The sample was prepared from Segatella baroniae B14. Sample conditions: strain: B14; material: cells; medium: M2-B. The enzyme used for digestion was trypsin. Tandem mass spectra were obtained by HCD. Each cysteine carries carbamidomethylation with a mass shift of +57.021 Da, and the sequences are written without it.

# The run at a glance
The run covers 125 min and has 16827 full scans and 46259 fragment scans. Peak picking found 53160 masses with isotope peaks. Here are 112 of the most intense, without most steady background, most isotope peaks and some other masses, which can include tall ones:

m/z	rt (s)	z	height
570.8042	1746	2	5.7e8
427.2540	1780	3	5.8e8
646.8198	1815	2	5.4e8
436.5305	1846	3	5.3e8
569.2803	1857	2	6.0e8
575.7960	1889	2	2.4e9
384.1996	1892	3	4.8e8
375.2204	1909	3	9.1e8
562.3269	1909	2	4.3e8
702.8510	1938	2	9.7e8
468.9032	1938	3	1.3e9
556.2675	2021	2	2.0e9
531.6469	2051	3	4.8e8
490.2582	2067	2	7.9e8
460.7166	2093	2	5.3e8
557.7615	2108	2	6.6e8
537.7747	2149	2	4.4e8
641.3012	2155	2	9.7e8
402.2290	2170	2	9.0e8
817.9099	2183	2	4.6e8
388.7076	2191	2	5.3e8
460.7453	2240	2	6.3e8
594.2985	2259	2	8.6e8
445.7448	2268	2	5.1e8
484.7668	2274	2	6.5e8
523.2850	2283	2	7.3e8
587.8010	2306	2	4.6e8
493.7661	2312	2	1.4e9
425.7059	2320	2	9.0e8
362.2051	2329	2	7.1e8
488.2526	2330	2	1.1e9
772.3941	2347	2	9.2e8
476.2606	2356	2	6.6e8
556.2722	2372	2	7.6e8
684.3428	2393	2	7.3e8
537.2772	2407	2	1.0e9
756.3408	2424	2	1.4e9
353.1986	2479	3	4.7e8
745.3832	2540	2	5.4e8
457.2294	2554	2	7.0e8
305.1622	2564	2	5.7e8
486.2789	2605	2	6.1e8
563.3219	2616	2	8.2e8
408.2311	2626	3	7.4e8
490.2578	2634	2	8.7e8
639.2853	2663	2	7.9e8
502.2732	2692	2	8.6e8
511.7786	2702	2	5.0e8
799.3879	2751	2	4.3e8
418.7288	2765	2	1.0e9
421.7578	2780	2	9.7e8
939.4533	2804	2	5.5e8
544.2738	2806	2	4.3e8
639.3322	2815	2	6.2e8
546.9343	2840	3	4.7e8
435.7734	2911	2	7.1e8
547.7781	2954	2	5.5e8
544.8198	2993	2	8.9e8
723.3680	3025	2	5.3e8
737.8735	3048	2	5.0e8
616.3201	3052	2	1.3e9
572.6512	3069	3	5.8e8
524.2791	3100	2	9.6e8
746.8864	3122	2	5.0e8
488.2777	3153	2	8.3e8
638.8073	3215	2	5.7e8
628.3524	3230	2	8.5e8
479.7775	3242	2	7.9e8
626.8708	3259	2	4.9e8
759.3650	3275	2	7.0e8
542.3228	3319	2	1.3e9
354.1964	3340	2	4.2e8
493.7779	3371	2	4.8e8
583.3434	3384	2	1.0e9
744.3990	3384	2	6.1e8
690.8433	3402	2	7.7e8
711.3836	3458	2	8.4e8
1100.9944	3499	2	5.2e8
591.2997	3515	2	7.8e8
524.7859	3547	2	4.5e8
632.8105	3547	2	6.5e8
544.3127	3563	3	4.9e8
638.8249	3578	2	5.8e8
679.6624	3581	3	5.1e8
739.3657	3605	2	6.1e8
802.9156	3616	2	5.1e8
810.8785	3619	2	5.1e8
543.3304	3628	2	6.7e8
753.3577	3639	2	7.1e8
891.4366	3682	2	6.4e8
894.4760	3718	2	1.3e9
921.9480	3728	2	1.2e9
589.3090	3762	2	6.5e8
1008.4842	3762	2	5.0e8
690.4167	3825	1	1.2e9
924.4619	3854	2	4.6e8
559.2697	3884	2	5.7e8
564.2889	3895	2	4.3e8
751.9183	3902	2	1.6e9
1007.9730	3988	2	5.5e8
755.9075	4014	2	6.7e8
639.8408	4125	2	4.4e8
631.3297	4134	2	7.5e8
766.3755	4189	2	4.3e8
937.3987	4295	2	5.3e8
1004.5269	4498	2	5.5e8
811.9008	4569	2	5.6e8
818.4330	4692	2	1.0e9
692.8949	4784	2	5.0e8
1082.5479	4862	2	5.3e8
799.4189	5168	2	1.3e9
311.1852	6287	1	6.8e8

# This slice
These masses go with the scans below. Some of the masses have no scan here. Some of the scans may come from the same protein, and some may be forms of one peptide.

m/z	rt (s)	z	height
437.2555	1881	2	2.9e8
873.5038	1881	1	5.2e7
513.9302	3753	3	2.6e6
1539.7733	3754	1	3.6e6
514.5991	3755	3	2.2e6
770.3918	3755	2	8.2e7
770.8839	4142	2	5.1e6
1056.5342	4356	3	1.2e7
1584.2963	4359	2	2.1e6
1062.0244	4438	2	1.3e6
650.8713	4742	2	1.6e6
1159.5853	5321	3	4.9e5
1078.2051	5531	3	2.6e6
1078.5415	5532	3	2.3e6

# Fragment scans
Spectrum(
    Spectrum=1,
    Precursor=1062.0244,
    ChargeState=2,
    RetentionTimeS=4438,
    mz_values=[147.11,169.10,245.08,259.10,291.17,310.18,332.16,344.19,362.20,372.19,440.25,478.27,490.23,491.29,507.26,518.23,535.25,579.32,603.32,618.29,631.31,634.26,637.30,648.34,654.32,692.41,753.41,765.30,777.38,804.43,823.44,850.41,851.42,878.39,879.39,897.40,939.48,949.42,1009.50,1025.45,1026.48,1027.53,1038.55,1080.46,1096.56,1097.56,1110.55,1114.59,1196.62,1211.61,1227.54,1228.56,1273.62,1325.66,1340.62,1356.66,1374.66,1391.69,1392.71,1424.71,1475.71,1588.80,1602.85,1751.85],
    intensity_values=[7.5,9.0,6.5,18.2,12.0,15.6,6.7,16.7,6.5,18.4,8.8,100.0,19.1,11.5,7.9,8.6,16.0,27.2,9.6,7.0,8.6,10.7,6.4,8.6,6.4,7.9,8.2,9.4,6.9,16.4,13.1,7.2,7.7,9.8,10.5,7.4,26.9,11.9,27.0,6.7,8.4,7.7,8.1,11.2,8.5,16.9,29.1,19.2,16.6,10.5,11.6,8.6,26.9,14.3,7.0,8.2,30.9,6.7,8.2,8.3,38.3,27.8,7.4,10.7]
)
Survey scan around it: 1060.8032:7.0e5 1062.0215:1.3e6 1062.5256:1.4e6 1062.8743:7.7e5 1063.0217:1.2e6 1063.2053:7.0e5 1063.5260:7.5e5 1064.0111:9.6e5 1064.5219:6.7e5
Top hit: PAVNSTEVEGTVGEYVTVSGK (90%)
Fragment assignments:
  147.11 y1
  291.17 y3
  753.41 y7
  939.48 y9
  1038.55 y10
  1196.62 y12
  1325.66 y13
  1424.71 y14
  169.10 b2

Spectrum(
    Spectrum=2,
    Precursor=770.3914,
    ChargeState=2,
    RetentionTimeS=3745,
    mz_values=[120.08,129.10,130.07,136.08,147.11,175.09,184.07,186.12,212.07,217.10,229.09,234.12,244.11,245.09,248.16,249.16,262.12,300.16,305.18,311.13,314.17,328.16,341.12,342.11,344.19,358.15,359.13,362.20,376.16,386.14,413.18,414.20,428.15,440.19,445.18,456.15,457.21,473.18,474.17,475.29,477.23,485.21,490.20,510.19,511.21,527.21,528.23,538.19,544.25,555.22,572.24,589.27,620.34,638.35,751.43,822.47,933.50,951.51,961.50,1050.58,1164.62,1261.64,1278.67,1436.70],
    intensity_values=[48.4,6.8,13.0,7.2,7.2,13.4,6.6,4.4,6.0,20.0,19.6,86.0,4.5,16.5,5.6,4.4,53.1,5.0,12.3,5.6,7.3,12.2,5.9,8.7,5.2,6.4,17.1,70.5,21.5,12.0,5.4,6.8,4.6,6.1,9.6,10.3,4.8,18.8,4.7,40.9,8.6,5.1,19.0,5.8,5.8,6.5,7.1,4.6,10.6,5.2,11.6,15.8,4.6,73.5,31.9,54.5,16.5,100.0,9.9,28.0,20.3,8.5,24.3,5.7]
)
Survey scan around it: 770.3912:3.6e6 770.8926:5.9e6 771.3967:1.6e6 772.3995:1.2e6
Top hit: NFNNVEAIYIGGTK (99%)
Fragment assignments:
  147.11 y1
  248.16 y2
  305.18 y3
  362.20 y4
  475.29 y5
  638.35 y6
  751.43 y7
  822.47 y8
  951.51 y9
  1050.58 y10
  1164.62 y11
  1278.67 y12
  262.12 b2
  376.16 b3
  490.20 b4
  589.27 b5
  129.10 y1-H2O
  344.19 y4-H2O
  620.34 y6-H2O
  933.50 y9-H2O
  1261.64 y12-NH3
  244.11 b2-H2O
  245.09 b2-NH3
  358.15 b3-H2O
  359.13 b3-NH3
  473.18 b4-NH3
  572.24 b5-NH3
  234.12 a2
  229.09 int(NN)
  300.16 int(VEA)
  314.17 int(EAI)
  328.16 int(NNV)
  414.20 int(NVEA)
  477.23 int(EAIY)
  120.08 F immonium
  136.08 Y immonium

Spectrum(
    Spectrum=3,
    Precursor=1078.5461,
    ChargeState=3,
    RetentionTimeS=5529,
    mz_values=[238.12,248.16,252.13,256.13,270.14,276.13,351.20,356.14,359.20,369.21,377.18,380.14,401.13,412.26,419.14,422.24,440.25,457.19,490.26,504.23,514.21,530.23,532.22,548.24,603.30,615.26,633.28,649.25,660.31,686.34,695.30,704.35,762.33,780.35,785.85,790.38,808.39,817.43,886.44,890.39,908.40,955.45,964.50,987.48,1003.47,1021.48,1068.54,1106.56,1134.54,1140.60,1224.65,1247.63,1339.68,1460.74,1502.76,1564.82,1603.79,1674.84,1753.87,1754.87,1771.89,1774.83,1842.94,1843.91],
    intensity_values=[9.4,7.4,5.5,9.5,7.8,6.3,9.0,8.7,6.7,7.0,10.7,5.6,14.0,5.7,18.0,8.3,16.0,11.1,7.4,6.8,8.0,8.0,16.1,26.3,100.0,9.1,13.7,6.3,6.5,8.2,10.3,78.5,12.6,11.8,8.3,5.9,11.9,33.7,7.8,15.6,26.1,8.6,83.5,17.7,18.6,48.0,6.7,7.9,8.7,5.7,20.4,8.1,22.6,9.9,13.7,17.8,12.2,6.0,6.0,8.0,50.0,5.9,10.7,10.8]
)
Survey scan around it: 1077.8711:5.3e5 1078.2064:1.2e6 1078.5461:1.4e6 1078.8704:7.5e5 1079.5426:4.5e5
Top hit: SDSEITFQIPASIAPATYDFIFITPEETK via the M+2 peak (90%)
Fragment assignments:
  248.16 y2
  603.30 y5
  704.35 y6
  817.43 y7
  964.50 y8
  1224.65 y10
  1339.68 y11
  1502.76 y12
  1603.79 y13
  1674.84 y14
  1771.89 y15
  886.44 y15^2+
  1842.94 y16
  419.14 b4
  532.22 b5
  633.28 b6
  780.35 b7
  908.40 b8
  1021.48 b9
  1460.74 b14
  359.20 y3-H2O
  686.34 y6-H2O
  1753.87 y15-H2O
  1754.87 y15-NH3
  401.13 b4-H2O
  514.21 b5-H2O
  615.26 b6-H2O
  762.33 b7-H2O
  890.39 b8-H2O
  1003.47 b9-H2O
  504.23 a5
  238.12 int(PAS-H2O)
  252.13 int(PAT-H2O)
  256.13 int(PAS)
  270.14 int(PAT)
  276.13 int(FQ)
  356.14 int(PEE)
  369.21 int(IPAS)
  377.18 int(TFQ)
  380.14 int(TYD)
  440.25 int(PASIA)
  457.19 int(TPEE)
  490.26 int(ITFQ)
  548.24 int(PATYD)
  695.30 int(PATYDF)

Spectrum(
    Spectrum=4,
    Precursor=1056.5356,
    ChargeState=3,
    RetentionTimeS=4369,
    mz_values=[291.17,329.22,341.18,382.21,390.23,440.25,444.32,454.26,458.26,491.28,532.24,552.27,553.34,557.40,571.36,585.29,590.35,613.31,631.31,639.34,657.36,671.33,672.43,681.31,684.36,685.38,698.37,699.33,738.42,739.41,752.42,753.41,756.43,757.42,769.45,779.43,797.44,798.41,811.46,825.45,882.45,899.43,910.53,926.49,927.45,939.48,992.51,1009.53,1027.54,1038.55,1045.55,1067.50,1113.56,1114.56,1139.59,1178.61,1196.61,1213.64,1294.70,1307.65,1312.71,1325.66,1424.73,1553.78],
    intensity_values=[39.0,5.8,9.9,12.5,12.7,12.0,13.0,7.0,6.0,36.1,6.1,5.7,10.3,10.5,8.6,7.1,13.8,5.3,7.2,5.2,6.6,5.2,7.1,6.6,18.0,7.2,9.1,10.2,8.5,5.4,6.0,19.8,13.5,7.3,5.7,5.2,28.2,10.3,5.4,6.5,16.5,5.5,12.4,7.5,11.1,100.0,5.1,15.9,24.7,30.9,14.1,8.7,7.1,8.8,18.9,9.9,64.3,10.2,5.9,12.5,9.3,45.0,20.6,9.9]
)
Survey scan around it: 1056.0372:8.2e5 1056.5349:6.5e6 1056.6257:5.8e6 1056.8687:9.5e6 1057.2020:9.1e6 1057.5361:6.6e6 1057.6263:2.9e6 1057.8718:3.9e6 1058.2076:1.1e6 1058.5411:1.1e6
Compared with scan 1, this peptide measures about 1044.55 Da heavier. The peaks in common include that scan's y3, y7, y9, y10, y12, y13 and y14. Shifted by that mass: that scan's b2 to 1213.64 (b13 here).
Top hit: VSGLTINASTTPAVNSTEVEGTVGEYVTVSGK (99%)
Fragment assignments:
  291.17 y3
  390.23 y4
  491.28 y5
  590.35 y6
  753.41 y7
  882.45 y8
  939.48 y9
  1038.55 y10
  1139.59 y11
  1196.61 y12
  1325.66 y13
  1424.73 y14
  1553.78 y15
  458.26 b5
  685.38 b7
  756.43 b8
  1045.55 b11
  1213.64 b13
  1312.71 b14
  1178.61 y12-H2O
  1307.65 y13-H2O
  440.25 b5-H2O
  738.42 b8-H2O
  825.45 b9-H2O
  926.49 b10-H2O
  1027.54 b11-H2O
  1294.70 b14-H2O
  382.21 int(PAVN)

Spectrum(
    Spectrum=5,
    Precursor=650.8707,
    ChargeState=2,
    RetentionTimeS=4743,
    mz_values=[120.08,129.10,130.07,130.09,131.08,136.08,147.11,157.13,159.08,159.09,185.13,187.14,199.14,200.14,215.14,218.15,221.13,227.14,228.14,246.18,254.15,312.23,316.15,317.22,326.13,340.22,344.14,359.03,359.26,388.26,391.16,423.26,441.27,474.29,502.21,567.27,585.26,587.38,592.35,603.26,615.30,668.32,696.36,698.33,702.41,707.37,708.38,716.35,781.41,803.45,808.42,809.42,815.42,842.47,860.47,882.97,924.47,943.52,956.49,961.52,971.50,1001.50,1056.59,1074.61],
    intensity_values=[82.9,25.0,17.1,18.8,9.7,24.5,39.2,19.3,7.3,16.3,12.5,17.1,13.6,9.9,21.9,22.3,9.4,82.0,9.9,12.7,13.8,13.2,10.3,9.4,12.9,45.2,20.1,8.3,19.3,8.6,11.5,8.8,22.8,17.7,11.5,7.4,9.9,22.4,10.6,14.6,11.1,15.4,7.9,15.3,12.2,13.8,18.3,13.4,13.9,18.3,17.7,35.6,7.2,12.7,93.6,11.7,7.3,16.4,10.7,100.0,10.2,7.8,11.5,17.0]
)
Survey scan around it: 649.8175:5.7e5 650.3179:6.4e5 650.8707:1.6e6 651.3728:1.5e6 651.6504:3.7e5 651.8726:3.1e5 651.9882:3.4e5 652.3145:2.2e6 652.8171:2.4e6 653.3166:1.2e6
Top hit: (+27.99)-VVLTGTDLDLVK (85%)
Fragment assignments:
  147.11 y1
  246.18 y2
  359.26 y3
  474.29 y4
  587.38 y5
  803.45 y7
  860.47 y8
  961.52 y9
  1074.61 y10
  227.14 b2
  340.22 b3
  441.27 b4
  129.10 y1-H2O
  130.09 y1-NH3
  842.47 y8-H2O
  943.52 y9-H2O
  1056.59 y10-H2O
  423.26 b4-H2O
  696.36 b7-H2O
  924.47 b9-H2O
  199.14 a2
  312.23 a3
  131.08 int(TG-CO)
  159.08 int(TG)
  187.14 int(LT-CO)
  215.14 int(LT)
  344.14 int(DLD)

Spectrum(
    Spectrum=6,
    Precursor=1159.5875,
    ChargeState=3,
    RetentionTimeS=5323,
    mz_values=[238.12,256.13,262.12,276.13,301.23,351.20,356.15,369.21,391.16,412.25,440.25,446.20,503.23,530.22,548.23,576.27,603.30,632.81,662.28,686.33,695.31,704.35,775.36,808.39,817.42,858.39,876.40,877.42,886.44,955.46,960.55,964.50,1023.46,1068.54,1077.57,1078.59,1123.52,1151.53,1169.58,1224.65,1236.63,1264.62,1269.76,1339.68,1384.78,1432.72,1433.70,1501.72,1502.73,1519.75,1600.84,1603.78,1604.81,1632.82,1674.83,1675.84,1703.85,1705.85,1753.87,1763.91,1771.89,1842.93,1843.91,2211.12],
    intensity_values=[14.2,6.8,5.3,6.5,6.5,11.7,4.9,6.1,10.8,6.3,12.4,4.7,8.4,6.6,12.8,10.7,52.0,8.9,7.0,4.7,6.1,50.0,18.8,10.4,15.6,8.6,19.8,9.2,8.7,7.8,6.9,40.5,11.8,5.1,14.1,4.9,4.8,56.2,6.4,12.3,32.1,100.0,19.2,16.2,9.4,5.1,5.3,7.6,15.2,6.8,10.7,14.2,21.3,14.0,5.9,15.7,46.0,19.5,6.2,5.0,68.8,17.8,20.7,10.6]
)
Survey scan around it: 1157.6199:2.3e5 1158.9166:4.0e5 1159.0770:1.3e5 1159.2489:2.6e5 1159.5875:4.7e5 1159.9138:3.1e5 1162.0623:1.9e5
Top hit: SRSDSEITFQIPASIAPATYDFIFITPEETK via the M+2 peak (99%)
Fragment assignments:
  603.30 y5
  704.35 y6
  817.42 y7
  964.50 y8
  1077.57 y9
  1224.65 y10
  1339.68 y11
  1502.73 y12
  1603.78 y13
  1674.83 y14
  1771.89 y15
  886.44 y15^2+
  1842.93 y16
  2211.12 y20
  446.20 b4
  662.28 b6
  775.36 b7
  876.40 b8
  1023.46 b9
  1151.53 b10
  576.27 b10^2+
  1264.62 b11
  632.81 b11^2+
  1432.72 b13
  1519.75 b14
  1632.82 b15
  1703.85 b16
  1068.54 b20^2+
  686.33 y6-H2O
  1753.87 y15-H2O
  858.39 b8-H2O
  503.23 b9-H2O^2+
  1501.72 b14-H2O
  808.39 b15-NH3^2+
  1236.63 a11
  238.12 int(PAS-H2O)
  256.13 int(PAS)
  276.13 int(FQ)
  356.15 int(PEE)
  369.21 int(IPAS)
  440.25 int(PASIA)
  548.23 int(PATYD)
  695.31 int(PATYDF)
  1675.84 y14 M+1

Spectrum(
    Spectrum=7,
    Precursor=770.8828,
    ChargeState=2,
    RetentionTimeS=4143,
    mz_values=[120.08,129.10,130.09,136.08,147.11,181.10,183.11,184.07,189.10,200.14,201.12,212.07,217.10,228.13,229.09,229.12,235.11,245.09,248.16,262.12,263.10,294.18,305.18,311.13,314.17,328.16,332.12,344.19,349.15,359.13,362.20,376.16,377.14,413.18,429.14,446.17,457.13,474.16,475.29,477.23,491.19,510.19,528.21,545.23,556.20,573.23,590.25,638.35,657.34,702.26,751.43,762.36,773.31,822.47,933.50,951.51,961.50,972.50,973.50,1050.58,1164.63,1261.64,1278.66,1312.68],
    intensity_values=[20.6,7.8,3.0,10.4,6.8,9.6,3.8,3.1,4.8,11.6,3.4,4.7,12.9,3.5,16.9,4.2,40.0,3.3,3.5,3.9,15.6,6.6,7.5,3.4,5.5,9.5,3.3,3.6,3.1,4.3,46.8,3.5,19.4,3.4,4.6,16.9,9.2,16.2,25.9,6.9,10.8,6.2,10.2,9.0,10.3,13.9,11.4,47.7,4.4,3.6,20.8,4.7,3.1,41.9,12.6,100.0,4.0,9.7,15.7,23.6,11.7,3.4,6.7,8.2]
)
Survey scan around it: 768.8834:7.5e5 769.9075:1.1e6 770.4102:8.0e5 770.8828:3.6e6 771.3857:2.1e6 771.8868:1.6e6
Against scan 2, this peptide measures about 0.98 Da heavier. Recurring here: that scan's y5, y6, y7, y8, y9, y10, y11 and y12. Moved by the same mass: scan 2's b2 to 263.10, b3 to 377.14, b4 to 491.19, b5 to 590.25.
Top hit: N(+0.98)FNNVEAIYIGGTK (95%)
Fragment assignments:
  147.11 y1
  248.16 y2
  305.18 y3
  362.20 y4
  475.29 y5
  638.35 y6
  751.43 y7
  822.47 y8
  951.51 y9
  1050.58 y10
  1164.63 y11
  1278.66 y12
  263.10 b2
  377.14 b3
  491.19 b4
  590.25 b5
  129.10 y1-H2O
  130.09 y1-NH3
  344.19 y4-H2O
  933.50 y9-H2O
  1261.64 y12-NH3
  245.09 b2-H2O
  359.13 b3-H2O
  474.16 b4-NH3
  573.23 b5-NH3
  773.31 b7-NH3
  235.11 a2
  349.15 a3
  201.12 int(VE-CO)
  228.13 int(IGG)
  229.09 int(NN)
  229.12 int(VE)
  262.12 int(FN)
  314.17 int(EAI)
  328.16 int(NNV)
  376.16 int(FNN)
  477.23 int(EAIY)
  120.08 F immonium
  136.08 Y immonium

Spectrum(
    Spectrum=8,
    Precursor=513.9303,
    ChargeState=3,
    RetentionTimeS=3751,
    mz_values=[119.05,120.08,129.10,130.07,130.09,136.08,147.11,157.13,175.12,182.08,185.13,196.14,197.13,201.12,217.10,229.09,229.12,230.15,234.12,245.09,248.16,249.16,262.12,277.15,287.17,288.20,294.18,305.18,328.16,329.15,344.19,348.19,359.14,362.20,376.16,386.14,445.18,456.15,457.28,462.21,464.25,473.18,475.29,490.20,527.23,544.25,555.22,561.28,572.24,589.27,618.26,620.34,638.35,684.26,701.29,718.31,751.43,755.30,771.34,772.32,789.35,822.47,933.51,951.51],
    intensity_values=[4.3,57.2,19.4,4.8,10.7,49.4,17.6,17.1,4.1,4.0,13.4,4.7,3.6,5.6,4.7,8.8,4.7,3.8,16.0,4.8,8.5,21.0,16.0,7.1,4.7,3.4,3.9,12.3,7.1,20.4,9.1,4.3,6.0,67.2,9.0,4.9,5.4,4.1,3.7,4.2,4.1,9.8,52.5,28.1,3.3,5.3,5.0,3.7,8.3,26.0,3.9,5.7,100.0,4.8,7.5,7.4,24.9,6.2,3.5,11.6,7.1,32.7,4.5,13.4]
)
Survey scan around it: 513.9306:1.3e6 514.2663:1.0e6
The same neutral mass as scan 2, at another charge and at about the same time. Recurring here: that scan's y2, y3, y4, y5, y6, y7, y8 and y9.
Top hit: NFNNVEAIYIGGTK (99%)
Fragment assignments:
  147.11 y1
  248.16 y2
  305.18 y3
  362.20 y4
  475.29 y5
  638.35 y6
  751.43 y7
  822.47 y8
  951.51 y9
  262.12 b2
  376.16 b3
  490.20 b4
  589.27 b5
  718.31 b6
  789.35 b7
  129.10 y1-H2O
  130.09 y1-NH3
  230.15 y2-H2O
  287.17 y3-H2O
  344.19 y4-H2O
  457.28 y5-H2O
  620.34 y6-H2O
  933.51 y9-H2O
  245.09 b2-NH3
  359.14 b3-NH3
  473.18 b4-NH3
  572.24 b5-NH3
  701.29 b6-NH3
  771.34 b7-H2O
  772.32 b7-NH3
  234.12 a2
  462.21 a4
  561.28 a5
  157.13 int(AI-CO)
  185.13 int(AI)
  201.12 int(VE-CO)
  229.09 int(NN)
  229.12 int(VE)
  249.16 int(IY-CO)
  277.15 int(IY)
  328.16 int(NNV)
  348.19 int(AIY)
  120.08 F immonium
  136.08 Y immonium

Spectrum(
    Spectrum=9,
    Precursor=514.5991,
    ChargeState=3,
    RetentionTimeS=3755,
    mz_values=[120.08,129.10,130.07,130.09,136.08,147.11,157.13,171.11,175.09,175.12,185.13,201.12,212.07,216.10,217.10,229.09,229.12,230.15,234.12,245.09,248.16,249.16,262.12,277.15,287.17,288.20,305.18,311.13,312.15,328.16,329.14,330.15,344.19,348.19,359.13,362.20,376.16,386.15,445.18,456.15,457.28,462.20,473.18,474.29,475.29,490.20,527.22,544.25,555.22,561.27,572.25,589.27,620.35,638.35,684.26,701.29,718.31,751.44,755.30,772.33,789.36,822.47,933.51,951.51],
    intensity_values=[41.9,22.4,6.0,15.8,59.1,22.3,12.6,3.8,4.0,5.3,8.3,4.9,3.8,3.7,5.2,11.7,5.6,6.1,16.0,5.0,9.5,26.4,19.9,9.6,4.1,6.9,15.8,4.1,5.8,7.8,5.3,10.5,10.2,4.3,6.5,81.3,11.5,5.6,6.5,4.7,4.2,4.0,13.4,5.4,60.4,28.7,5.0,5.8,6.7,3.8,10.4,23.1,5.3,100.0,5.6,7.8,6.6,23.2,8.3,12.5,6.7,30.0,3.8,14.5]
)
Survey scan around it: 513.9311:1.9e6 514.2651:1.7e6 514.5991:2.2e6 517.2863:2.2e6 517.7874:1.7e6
Top hit: NFNNVEAIYIGGTK via the M+2 peak (99%)
Fragment assignments:
  147.11 y1
  248.16 y2
  305.18 y3
  362.20 y4
  475.29 y5
  638.35 y6
  751.44 y7
  822.47 y8
  951.51 y9
  262.12 b2
  376.16 b3
  490.20 b4
  589.27 b5
  718.31 b6
  789.36 b7
  129.10 y1-H2O
  130.09 y1-NH3
  230.15 y2-H2O
  287.17 y3-H2O
  344.19 y4-H2O
  457.28 y5-H2O
  933.51 y9-H2O
  245.09 b2-NH3
  359.13 b3-NH3
  473.18 b4-NH3
  572.25 b5-NH3
  701.29 b6-NH3
  772.33 b7-NH3
  234.12 a2
  462.20 a4
  561.27 a5
  157.13 int(AI-CO)
  171.11 int(IG)
  185.13 int(AI)
  201.12 int(VE-CO)
  216.10 int(GGT)
  229.09 int(NN)
  229.12 int(VE)
  249.16 int(IY-CO)
  277.15 int(IY)
  328.16 int(NNV)
  348.19 int(AIY)
  120.08 F immonium
  136.08 Y immonium

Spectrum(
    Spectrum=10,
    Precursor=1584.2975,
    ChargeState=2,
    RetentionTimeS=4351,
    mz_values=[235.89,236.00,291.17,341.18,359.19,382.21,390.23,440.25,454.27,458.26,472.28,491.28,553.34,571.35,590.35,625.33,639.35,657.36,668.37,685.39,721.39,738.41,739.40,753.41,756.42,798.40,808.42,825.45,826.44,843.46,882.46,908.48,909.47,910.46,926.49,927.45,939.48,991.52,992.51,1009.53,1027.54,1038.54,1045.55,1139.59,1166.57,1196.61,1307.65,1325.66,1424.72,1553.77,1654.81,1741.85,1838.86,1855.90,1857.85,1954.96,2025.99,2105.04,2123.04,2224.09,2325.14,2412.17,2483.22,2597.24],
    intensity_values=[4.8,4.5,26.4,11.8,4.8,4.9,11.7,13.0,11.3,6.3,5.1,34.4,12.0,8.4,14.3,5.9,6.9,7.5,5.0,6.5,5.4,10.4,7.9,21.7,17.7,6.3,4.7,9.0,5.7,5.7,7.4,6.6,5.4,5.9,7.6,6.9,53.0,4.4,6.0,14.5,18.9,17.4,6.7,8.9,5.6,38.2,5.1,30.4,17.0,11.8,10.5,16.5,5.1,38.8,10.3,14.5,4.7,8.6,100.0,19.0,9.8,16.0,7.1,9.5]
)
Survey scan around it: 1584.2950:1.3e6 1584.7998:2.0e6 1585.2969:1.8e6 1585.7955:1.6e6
Same neutral mass as scan 4, at another charge and at about the same time. Shared peaks include that scan's y8, y9, y10, y11, y12, y13, y14 and y15.
Top hit: VSGLTINASTTPAVNSTEVEGTVGEYVTVSGK (99%)
Fragment assignments:
  291.17 y3
  390.23 y4
  491.28 y5
  590.35 y6
  753.41 y7
  882.46 y8
  939.48 y9
  1038.54 y10
  1139.59 y11
  1196.61 y12
  1325.66 y13
  1424.72 y14
  1553.77 y15
  1654.81 y16
  1741.85 y17
  1855.90 y18
  1954.96 y19
  2025.99 y20
  2123.04 y21
  2224.09 y22
  2325.14 y23
  2412.17 y24
  2483.22 y25
  2597.24 y26
  458.26 b5
  571.35 b6
  685.39 b7
  756.42 b8
  843.46 b9
  1045.55 b11
  1307.65 y13-H2O
  1838.86 y18-NH3
  2105.04 y21-H2O
  440.25 b5-H2O
  553.34 b6-H2O
  668.37 b7-NH3
  738.41 b8-H2O
  739.40 b8-NH3
  825.45 b9-H2O
  826.44 b9-NH3
  926.49 b10-H2O
  1027.54 b11-H2O
  359.19 int(SGLT)
  382.21 int(PAVN)

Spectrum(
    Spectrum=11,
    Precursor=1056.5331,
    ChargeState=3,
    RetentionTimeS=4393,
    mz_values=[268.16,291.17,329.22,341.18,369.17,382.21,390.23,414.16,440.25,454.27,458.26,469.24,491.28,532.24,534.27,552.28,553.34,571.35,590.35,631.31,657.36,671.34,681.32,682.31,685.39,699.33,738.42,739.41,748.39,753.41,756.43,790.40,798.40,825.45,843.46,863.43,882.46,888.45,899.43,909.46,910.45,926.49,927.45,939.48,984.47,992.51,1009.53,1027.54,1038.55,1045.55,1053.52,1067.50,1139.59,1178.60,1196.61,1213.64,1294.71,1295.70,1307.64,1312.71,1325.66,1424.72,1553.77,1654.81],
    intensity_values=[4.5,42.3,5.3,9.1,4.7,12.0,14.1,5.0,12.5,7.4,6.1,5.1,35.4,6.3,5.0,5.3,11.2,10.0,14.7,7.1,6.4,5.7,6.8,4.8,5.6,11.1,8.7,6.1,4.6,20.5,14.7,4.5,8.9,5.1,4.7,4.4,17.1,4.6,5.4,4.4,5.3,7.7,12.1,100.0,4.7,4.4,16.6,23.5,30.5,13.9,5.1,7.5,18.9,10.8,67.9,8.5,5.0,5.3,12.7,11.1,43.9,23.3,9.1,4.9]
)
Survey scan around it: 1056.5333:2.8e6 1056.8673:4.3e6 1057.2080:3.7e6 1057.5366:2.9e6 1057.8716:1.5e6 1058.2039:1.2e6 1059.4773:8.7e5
The same neutral mass as scan 10, in a different charge state. The peaks in common include that scan's y9, y10, y11, y12, y13, y14, y15 and y16.
Top hit: VSGLTINASTTPAVNSTEVEGTVGEYVTVSGK (99%)
Fragment assignments:
  291.17 y3
  390.23 y4
  491.28 y5
  590.35 y6
  753.41 y7
  882.46 y8
  939.48 y9
  1038.55 y10
  1139.59 y11
  1196.61 y12
  1325.66 y13
  1424.72 y14
  1553.77 y15
  1654.81 y16
  458.26 b5
  571.35 b6
  685.39 b7
  756.43 b8
  843.46 b9
  1045.55 b11
  1213.64 b13
  1312.71 b14
  1178.60 y12-H2O
  1307.64 y13-H2O
  1053.52 y21-NH3^2+
  440.25 b5-H2O
  553.34 b6-H2O
  738.42 b8-H2O
  739.41 b8-NH3
  825.45 b9-H2O
  926.49 b10-H2O
  1027.54 b11-H2O
  1294.71 b14-H2O
  268.16 int(PAV)
  382.21 int(PAVN)
  469.24 int(PAVNS)

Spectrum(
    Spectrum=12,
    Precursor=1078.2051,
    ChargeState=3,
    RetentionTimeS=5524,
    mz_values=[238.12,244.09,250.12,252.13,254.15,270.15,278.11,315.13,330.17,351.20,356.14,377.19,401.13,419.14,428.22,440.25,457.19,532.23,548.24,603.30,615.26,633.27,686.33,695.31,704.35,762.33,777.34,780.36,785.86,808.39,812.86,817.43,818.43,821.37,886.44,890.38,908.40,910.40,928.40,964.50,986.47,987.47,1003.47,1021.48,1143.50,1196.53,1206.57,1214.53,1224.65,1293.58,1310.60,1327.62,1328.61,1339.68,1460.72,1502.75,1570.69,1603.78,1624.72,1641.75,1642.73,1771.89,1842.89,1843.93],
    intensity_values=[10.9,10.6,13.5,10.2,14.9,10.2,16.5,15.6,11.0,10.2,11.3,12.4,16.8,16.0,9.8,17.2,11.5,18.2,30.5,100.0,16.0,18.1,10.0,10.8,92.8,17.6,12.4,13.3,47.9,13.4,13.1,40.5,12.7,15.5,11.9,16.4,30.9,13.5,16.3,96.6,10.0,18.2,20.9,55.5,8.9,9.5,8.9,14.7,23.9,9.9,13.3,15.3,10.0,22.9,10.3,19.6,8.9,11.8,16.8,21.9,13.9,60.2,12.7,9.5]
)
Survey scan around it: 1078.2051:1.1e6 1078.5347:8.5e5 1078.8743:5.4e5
Top hit: SDSEITFQIPASIAPATYDFIFITPEETK via the M+1 peak (99%)
Fragment assignments:
  603.30 y5
  704.35 y6
  817.43 y7
  964.50 y8
  1224.65 y10
  1339.68 y11
  1502.75 y12
  1603.78 y13
  1771.89 y15
  886.44 y15^2+
  1842.89 y16
  419.14 b4
  532.23 b5
  633.27 b6
  908.40 b8
  1021.48 b9
  1460.72 b14
  686.33 y6-H2O
  401.13 b4-H2O
  615.26 b6-H2O
  762.33 b7-H2O
  890.38 b8-H2O
  1003.47 b9-H2O
  252.13 int(PAT-H2O)
  270.15 int(PAT)
  330.17 int(SEI)
  356.14 int(PEE)
  440.25 int(PASIA)
  457.19 int(TPEE)
  548.24 int(PATYD)
  695.31 int(PATYDF)

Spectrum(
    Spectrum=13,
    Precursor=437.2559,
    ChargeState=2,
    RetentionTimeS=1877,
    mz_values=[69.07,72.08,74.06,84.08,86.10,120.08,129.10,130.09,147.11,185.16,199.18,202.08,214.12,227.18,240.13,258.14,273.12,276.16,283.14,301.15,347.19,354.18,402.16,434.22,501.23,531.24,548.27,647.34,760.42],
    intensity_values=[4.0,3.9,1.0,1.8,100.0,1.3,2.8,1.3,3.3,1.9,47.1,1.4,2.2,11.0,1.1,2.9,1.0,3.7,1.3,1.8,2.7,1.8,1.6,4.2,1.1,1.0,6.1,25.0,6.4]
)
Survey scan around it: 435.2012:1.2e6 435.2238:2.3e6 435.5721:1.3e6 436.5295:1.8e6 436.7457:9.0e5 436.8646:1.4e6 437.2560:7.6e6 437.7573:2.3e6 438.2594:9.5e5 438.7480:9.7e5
Top hit: IIVNSAEK (99%)
Fragment assignments:
  147.11 y1
  276.16 y2
  347.19 y3
  434.22 y4
  548.27 y5
  647.34 y6
  760.42 y7
  227.18 b2
  129.10 y1-H2O
  130.09 y1-NH3
  258.14 y2-H2O
  531.24 y5-NH3
  199.18 a2
  202.08 int(NS)
  214.12 int(VN)
  273.12 int(NSA)
  283.14 int(VNS-H2O)
  301.15 int(VNS)
  402.16 int(NSAE)
  72.08 V immonium
  84.08 K-NH3 immonium
  86.10 L/I immonium

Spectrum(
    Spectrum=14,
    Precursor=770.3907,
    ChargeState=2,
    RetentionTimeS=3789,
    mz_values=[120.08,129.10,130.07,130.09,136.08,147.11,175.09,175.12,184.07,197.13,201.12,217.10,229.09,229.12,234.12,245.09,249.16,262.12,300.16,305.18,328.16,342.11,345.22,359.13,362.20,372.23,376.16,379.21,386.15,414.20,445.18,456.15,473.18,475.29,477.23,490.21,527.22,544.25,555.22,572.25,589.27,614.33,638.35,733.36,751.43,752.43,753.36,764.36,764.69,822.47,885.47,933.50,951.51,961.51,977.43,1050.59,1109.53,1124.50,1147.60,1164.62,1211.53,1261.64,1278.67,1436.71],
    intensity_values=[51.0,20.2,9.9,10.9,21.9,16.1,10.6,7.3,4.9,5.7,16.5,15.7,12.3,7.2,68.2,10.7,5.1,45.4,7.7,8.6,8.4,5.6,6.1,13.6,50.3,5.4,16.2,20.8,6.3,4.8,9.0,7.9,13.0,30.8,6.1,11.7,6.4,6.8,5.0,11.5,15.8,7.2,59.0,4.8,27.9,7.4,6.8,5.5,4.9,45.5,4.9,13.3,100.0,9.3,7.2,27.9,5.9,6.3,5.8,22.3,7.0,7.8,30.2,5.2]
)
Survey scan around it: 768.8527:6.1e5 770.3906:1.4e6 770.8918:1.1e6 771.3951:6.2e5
The same precursor as scan 2. Recurring here: that scan's y5, y6, y7, y8, y9, y10, y11 and y12.
Top hit: NFNNVEAIYIGGTK (99%)
Fragment assignments:
  147.11 y1
  305.18 y3
  362.20 y4
  475.29 y5
  638.35 y6
  751.43 y7
  822.47 y8
  951.51 y9
  1050.59 y10
  1164.62 y11
  1278.67 y12
  262.12 b2
  376.16 b3
  490.21 b4
  589.27 b5
  129.10 y1-H2O
  130.09 y1-NH3
  933.50 y9-H2O
  1147.60 y11-NH3
  1261.64 y12-NH3
  245.09 b2-NH3
  359.13 b3-NH3
  473.18 b4-NH3
  572.25 b5-NH3
  234.12 a2
  201.12 int(VE-CO)
  229.09 int(NN)
  229.12 int(VE)
  300.16 int(VEA)
  328.16 int(NNV)
  414.20 int(NVEA)
  120.08 F immonium
  136.08 Y immonium

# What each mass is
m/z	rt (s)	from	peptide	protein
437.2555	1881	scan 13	IIVNSAEK	Putative polygalacturonase (D8DY17)
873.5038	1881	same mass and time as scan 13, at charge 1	IIVNSAEK	Putative polygalacturonase (D8DY17)
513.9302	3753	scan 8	NFNNVEAIYIGGTK	Putative polygalacturonase (D8DY17)
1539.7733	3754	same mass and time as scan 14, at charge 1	NFNNVEAIYIGGTK	Putative polygalacturonase (D8DY17)
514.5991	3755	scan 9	NFNNVEAIYIGGTK via the M+2 peak	Putative polygalacturonase (D8DY17)
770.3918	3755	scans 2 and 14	NFNNVEAIYIGGTK	Putative polygalacturonase (D8DY17)
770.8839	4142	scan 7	N(+0.98)FNNVEAIYIGGTK	Putative polygalacturonase (D8DY17)
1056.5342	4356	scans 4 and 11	VSGLTINASTTPAVNSTEVEGTVGEYVTVSGK	Putative polygalacturonase (D8DY17)
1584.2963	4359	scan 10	VSGLTINASTTPAVNSTEVEGTVGEYVTVSGK	Putative polygalacturonase (D8DY17)
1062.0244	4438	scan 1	PAVNSTEVEGTVGEYVTVSGK	Putative polygalacturonase (D8DY17)
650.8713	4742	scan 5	(+27.99)-VVLTGTDLDLVK	Putative polygalacturonase (D8DY17)
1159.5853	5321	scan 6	SRSDSEITFQIPASIAPATYDFIFITPEETK via the M+2 peak	Putative polygalacturonase (D8DY17)
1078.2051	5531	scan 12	SDSEITFQIPASIAPATYDFIFITPEETK via the M+1 peak	Putative polygalacturonase (D8DY17)
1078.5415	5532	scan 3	SDSEITFQIPASIAPATYDFIFITPEETK via the M+2 peak	Putative polygalacturonase (D8DY17)

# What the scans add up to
- Scans 1, 2, 3, 4, 5, 6, 7, 8, 9, 10, 11, 12, 13 and 14: 7 peptides of Putative polygalacturonase (PBR_0366, D8DY17, Segatella baroniae). These scans cover residues 393-404, 452-497, 503-533 and 539-546 of its 654 residues.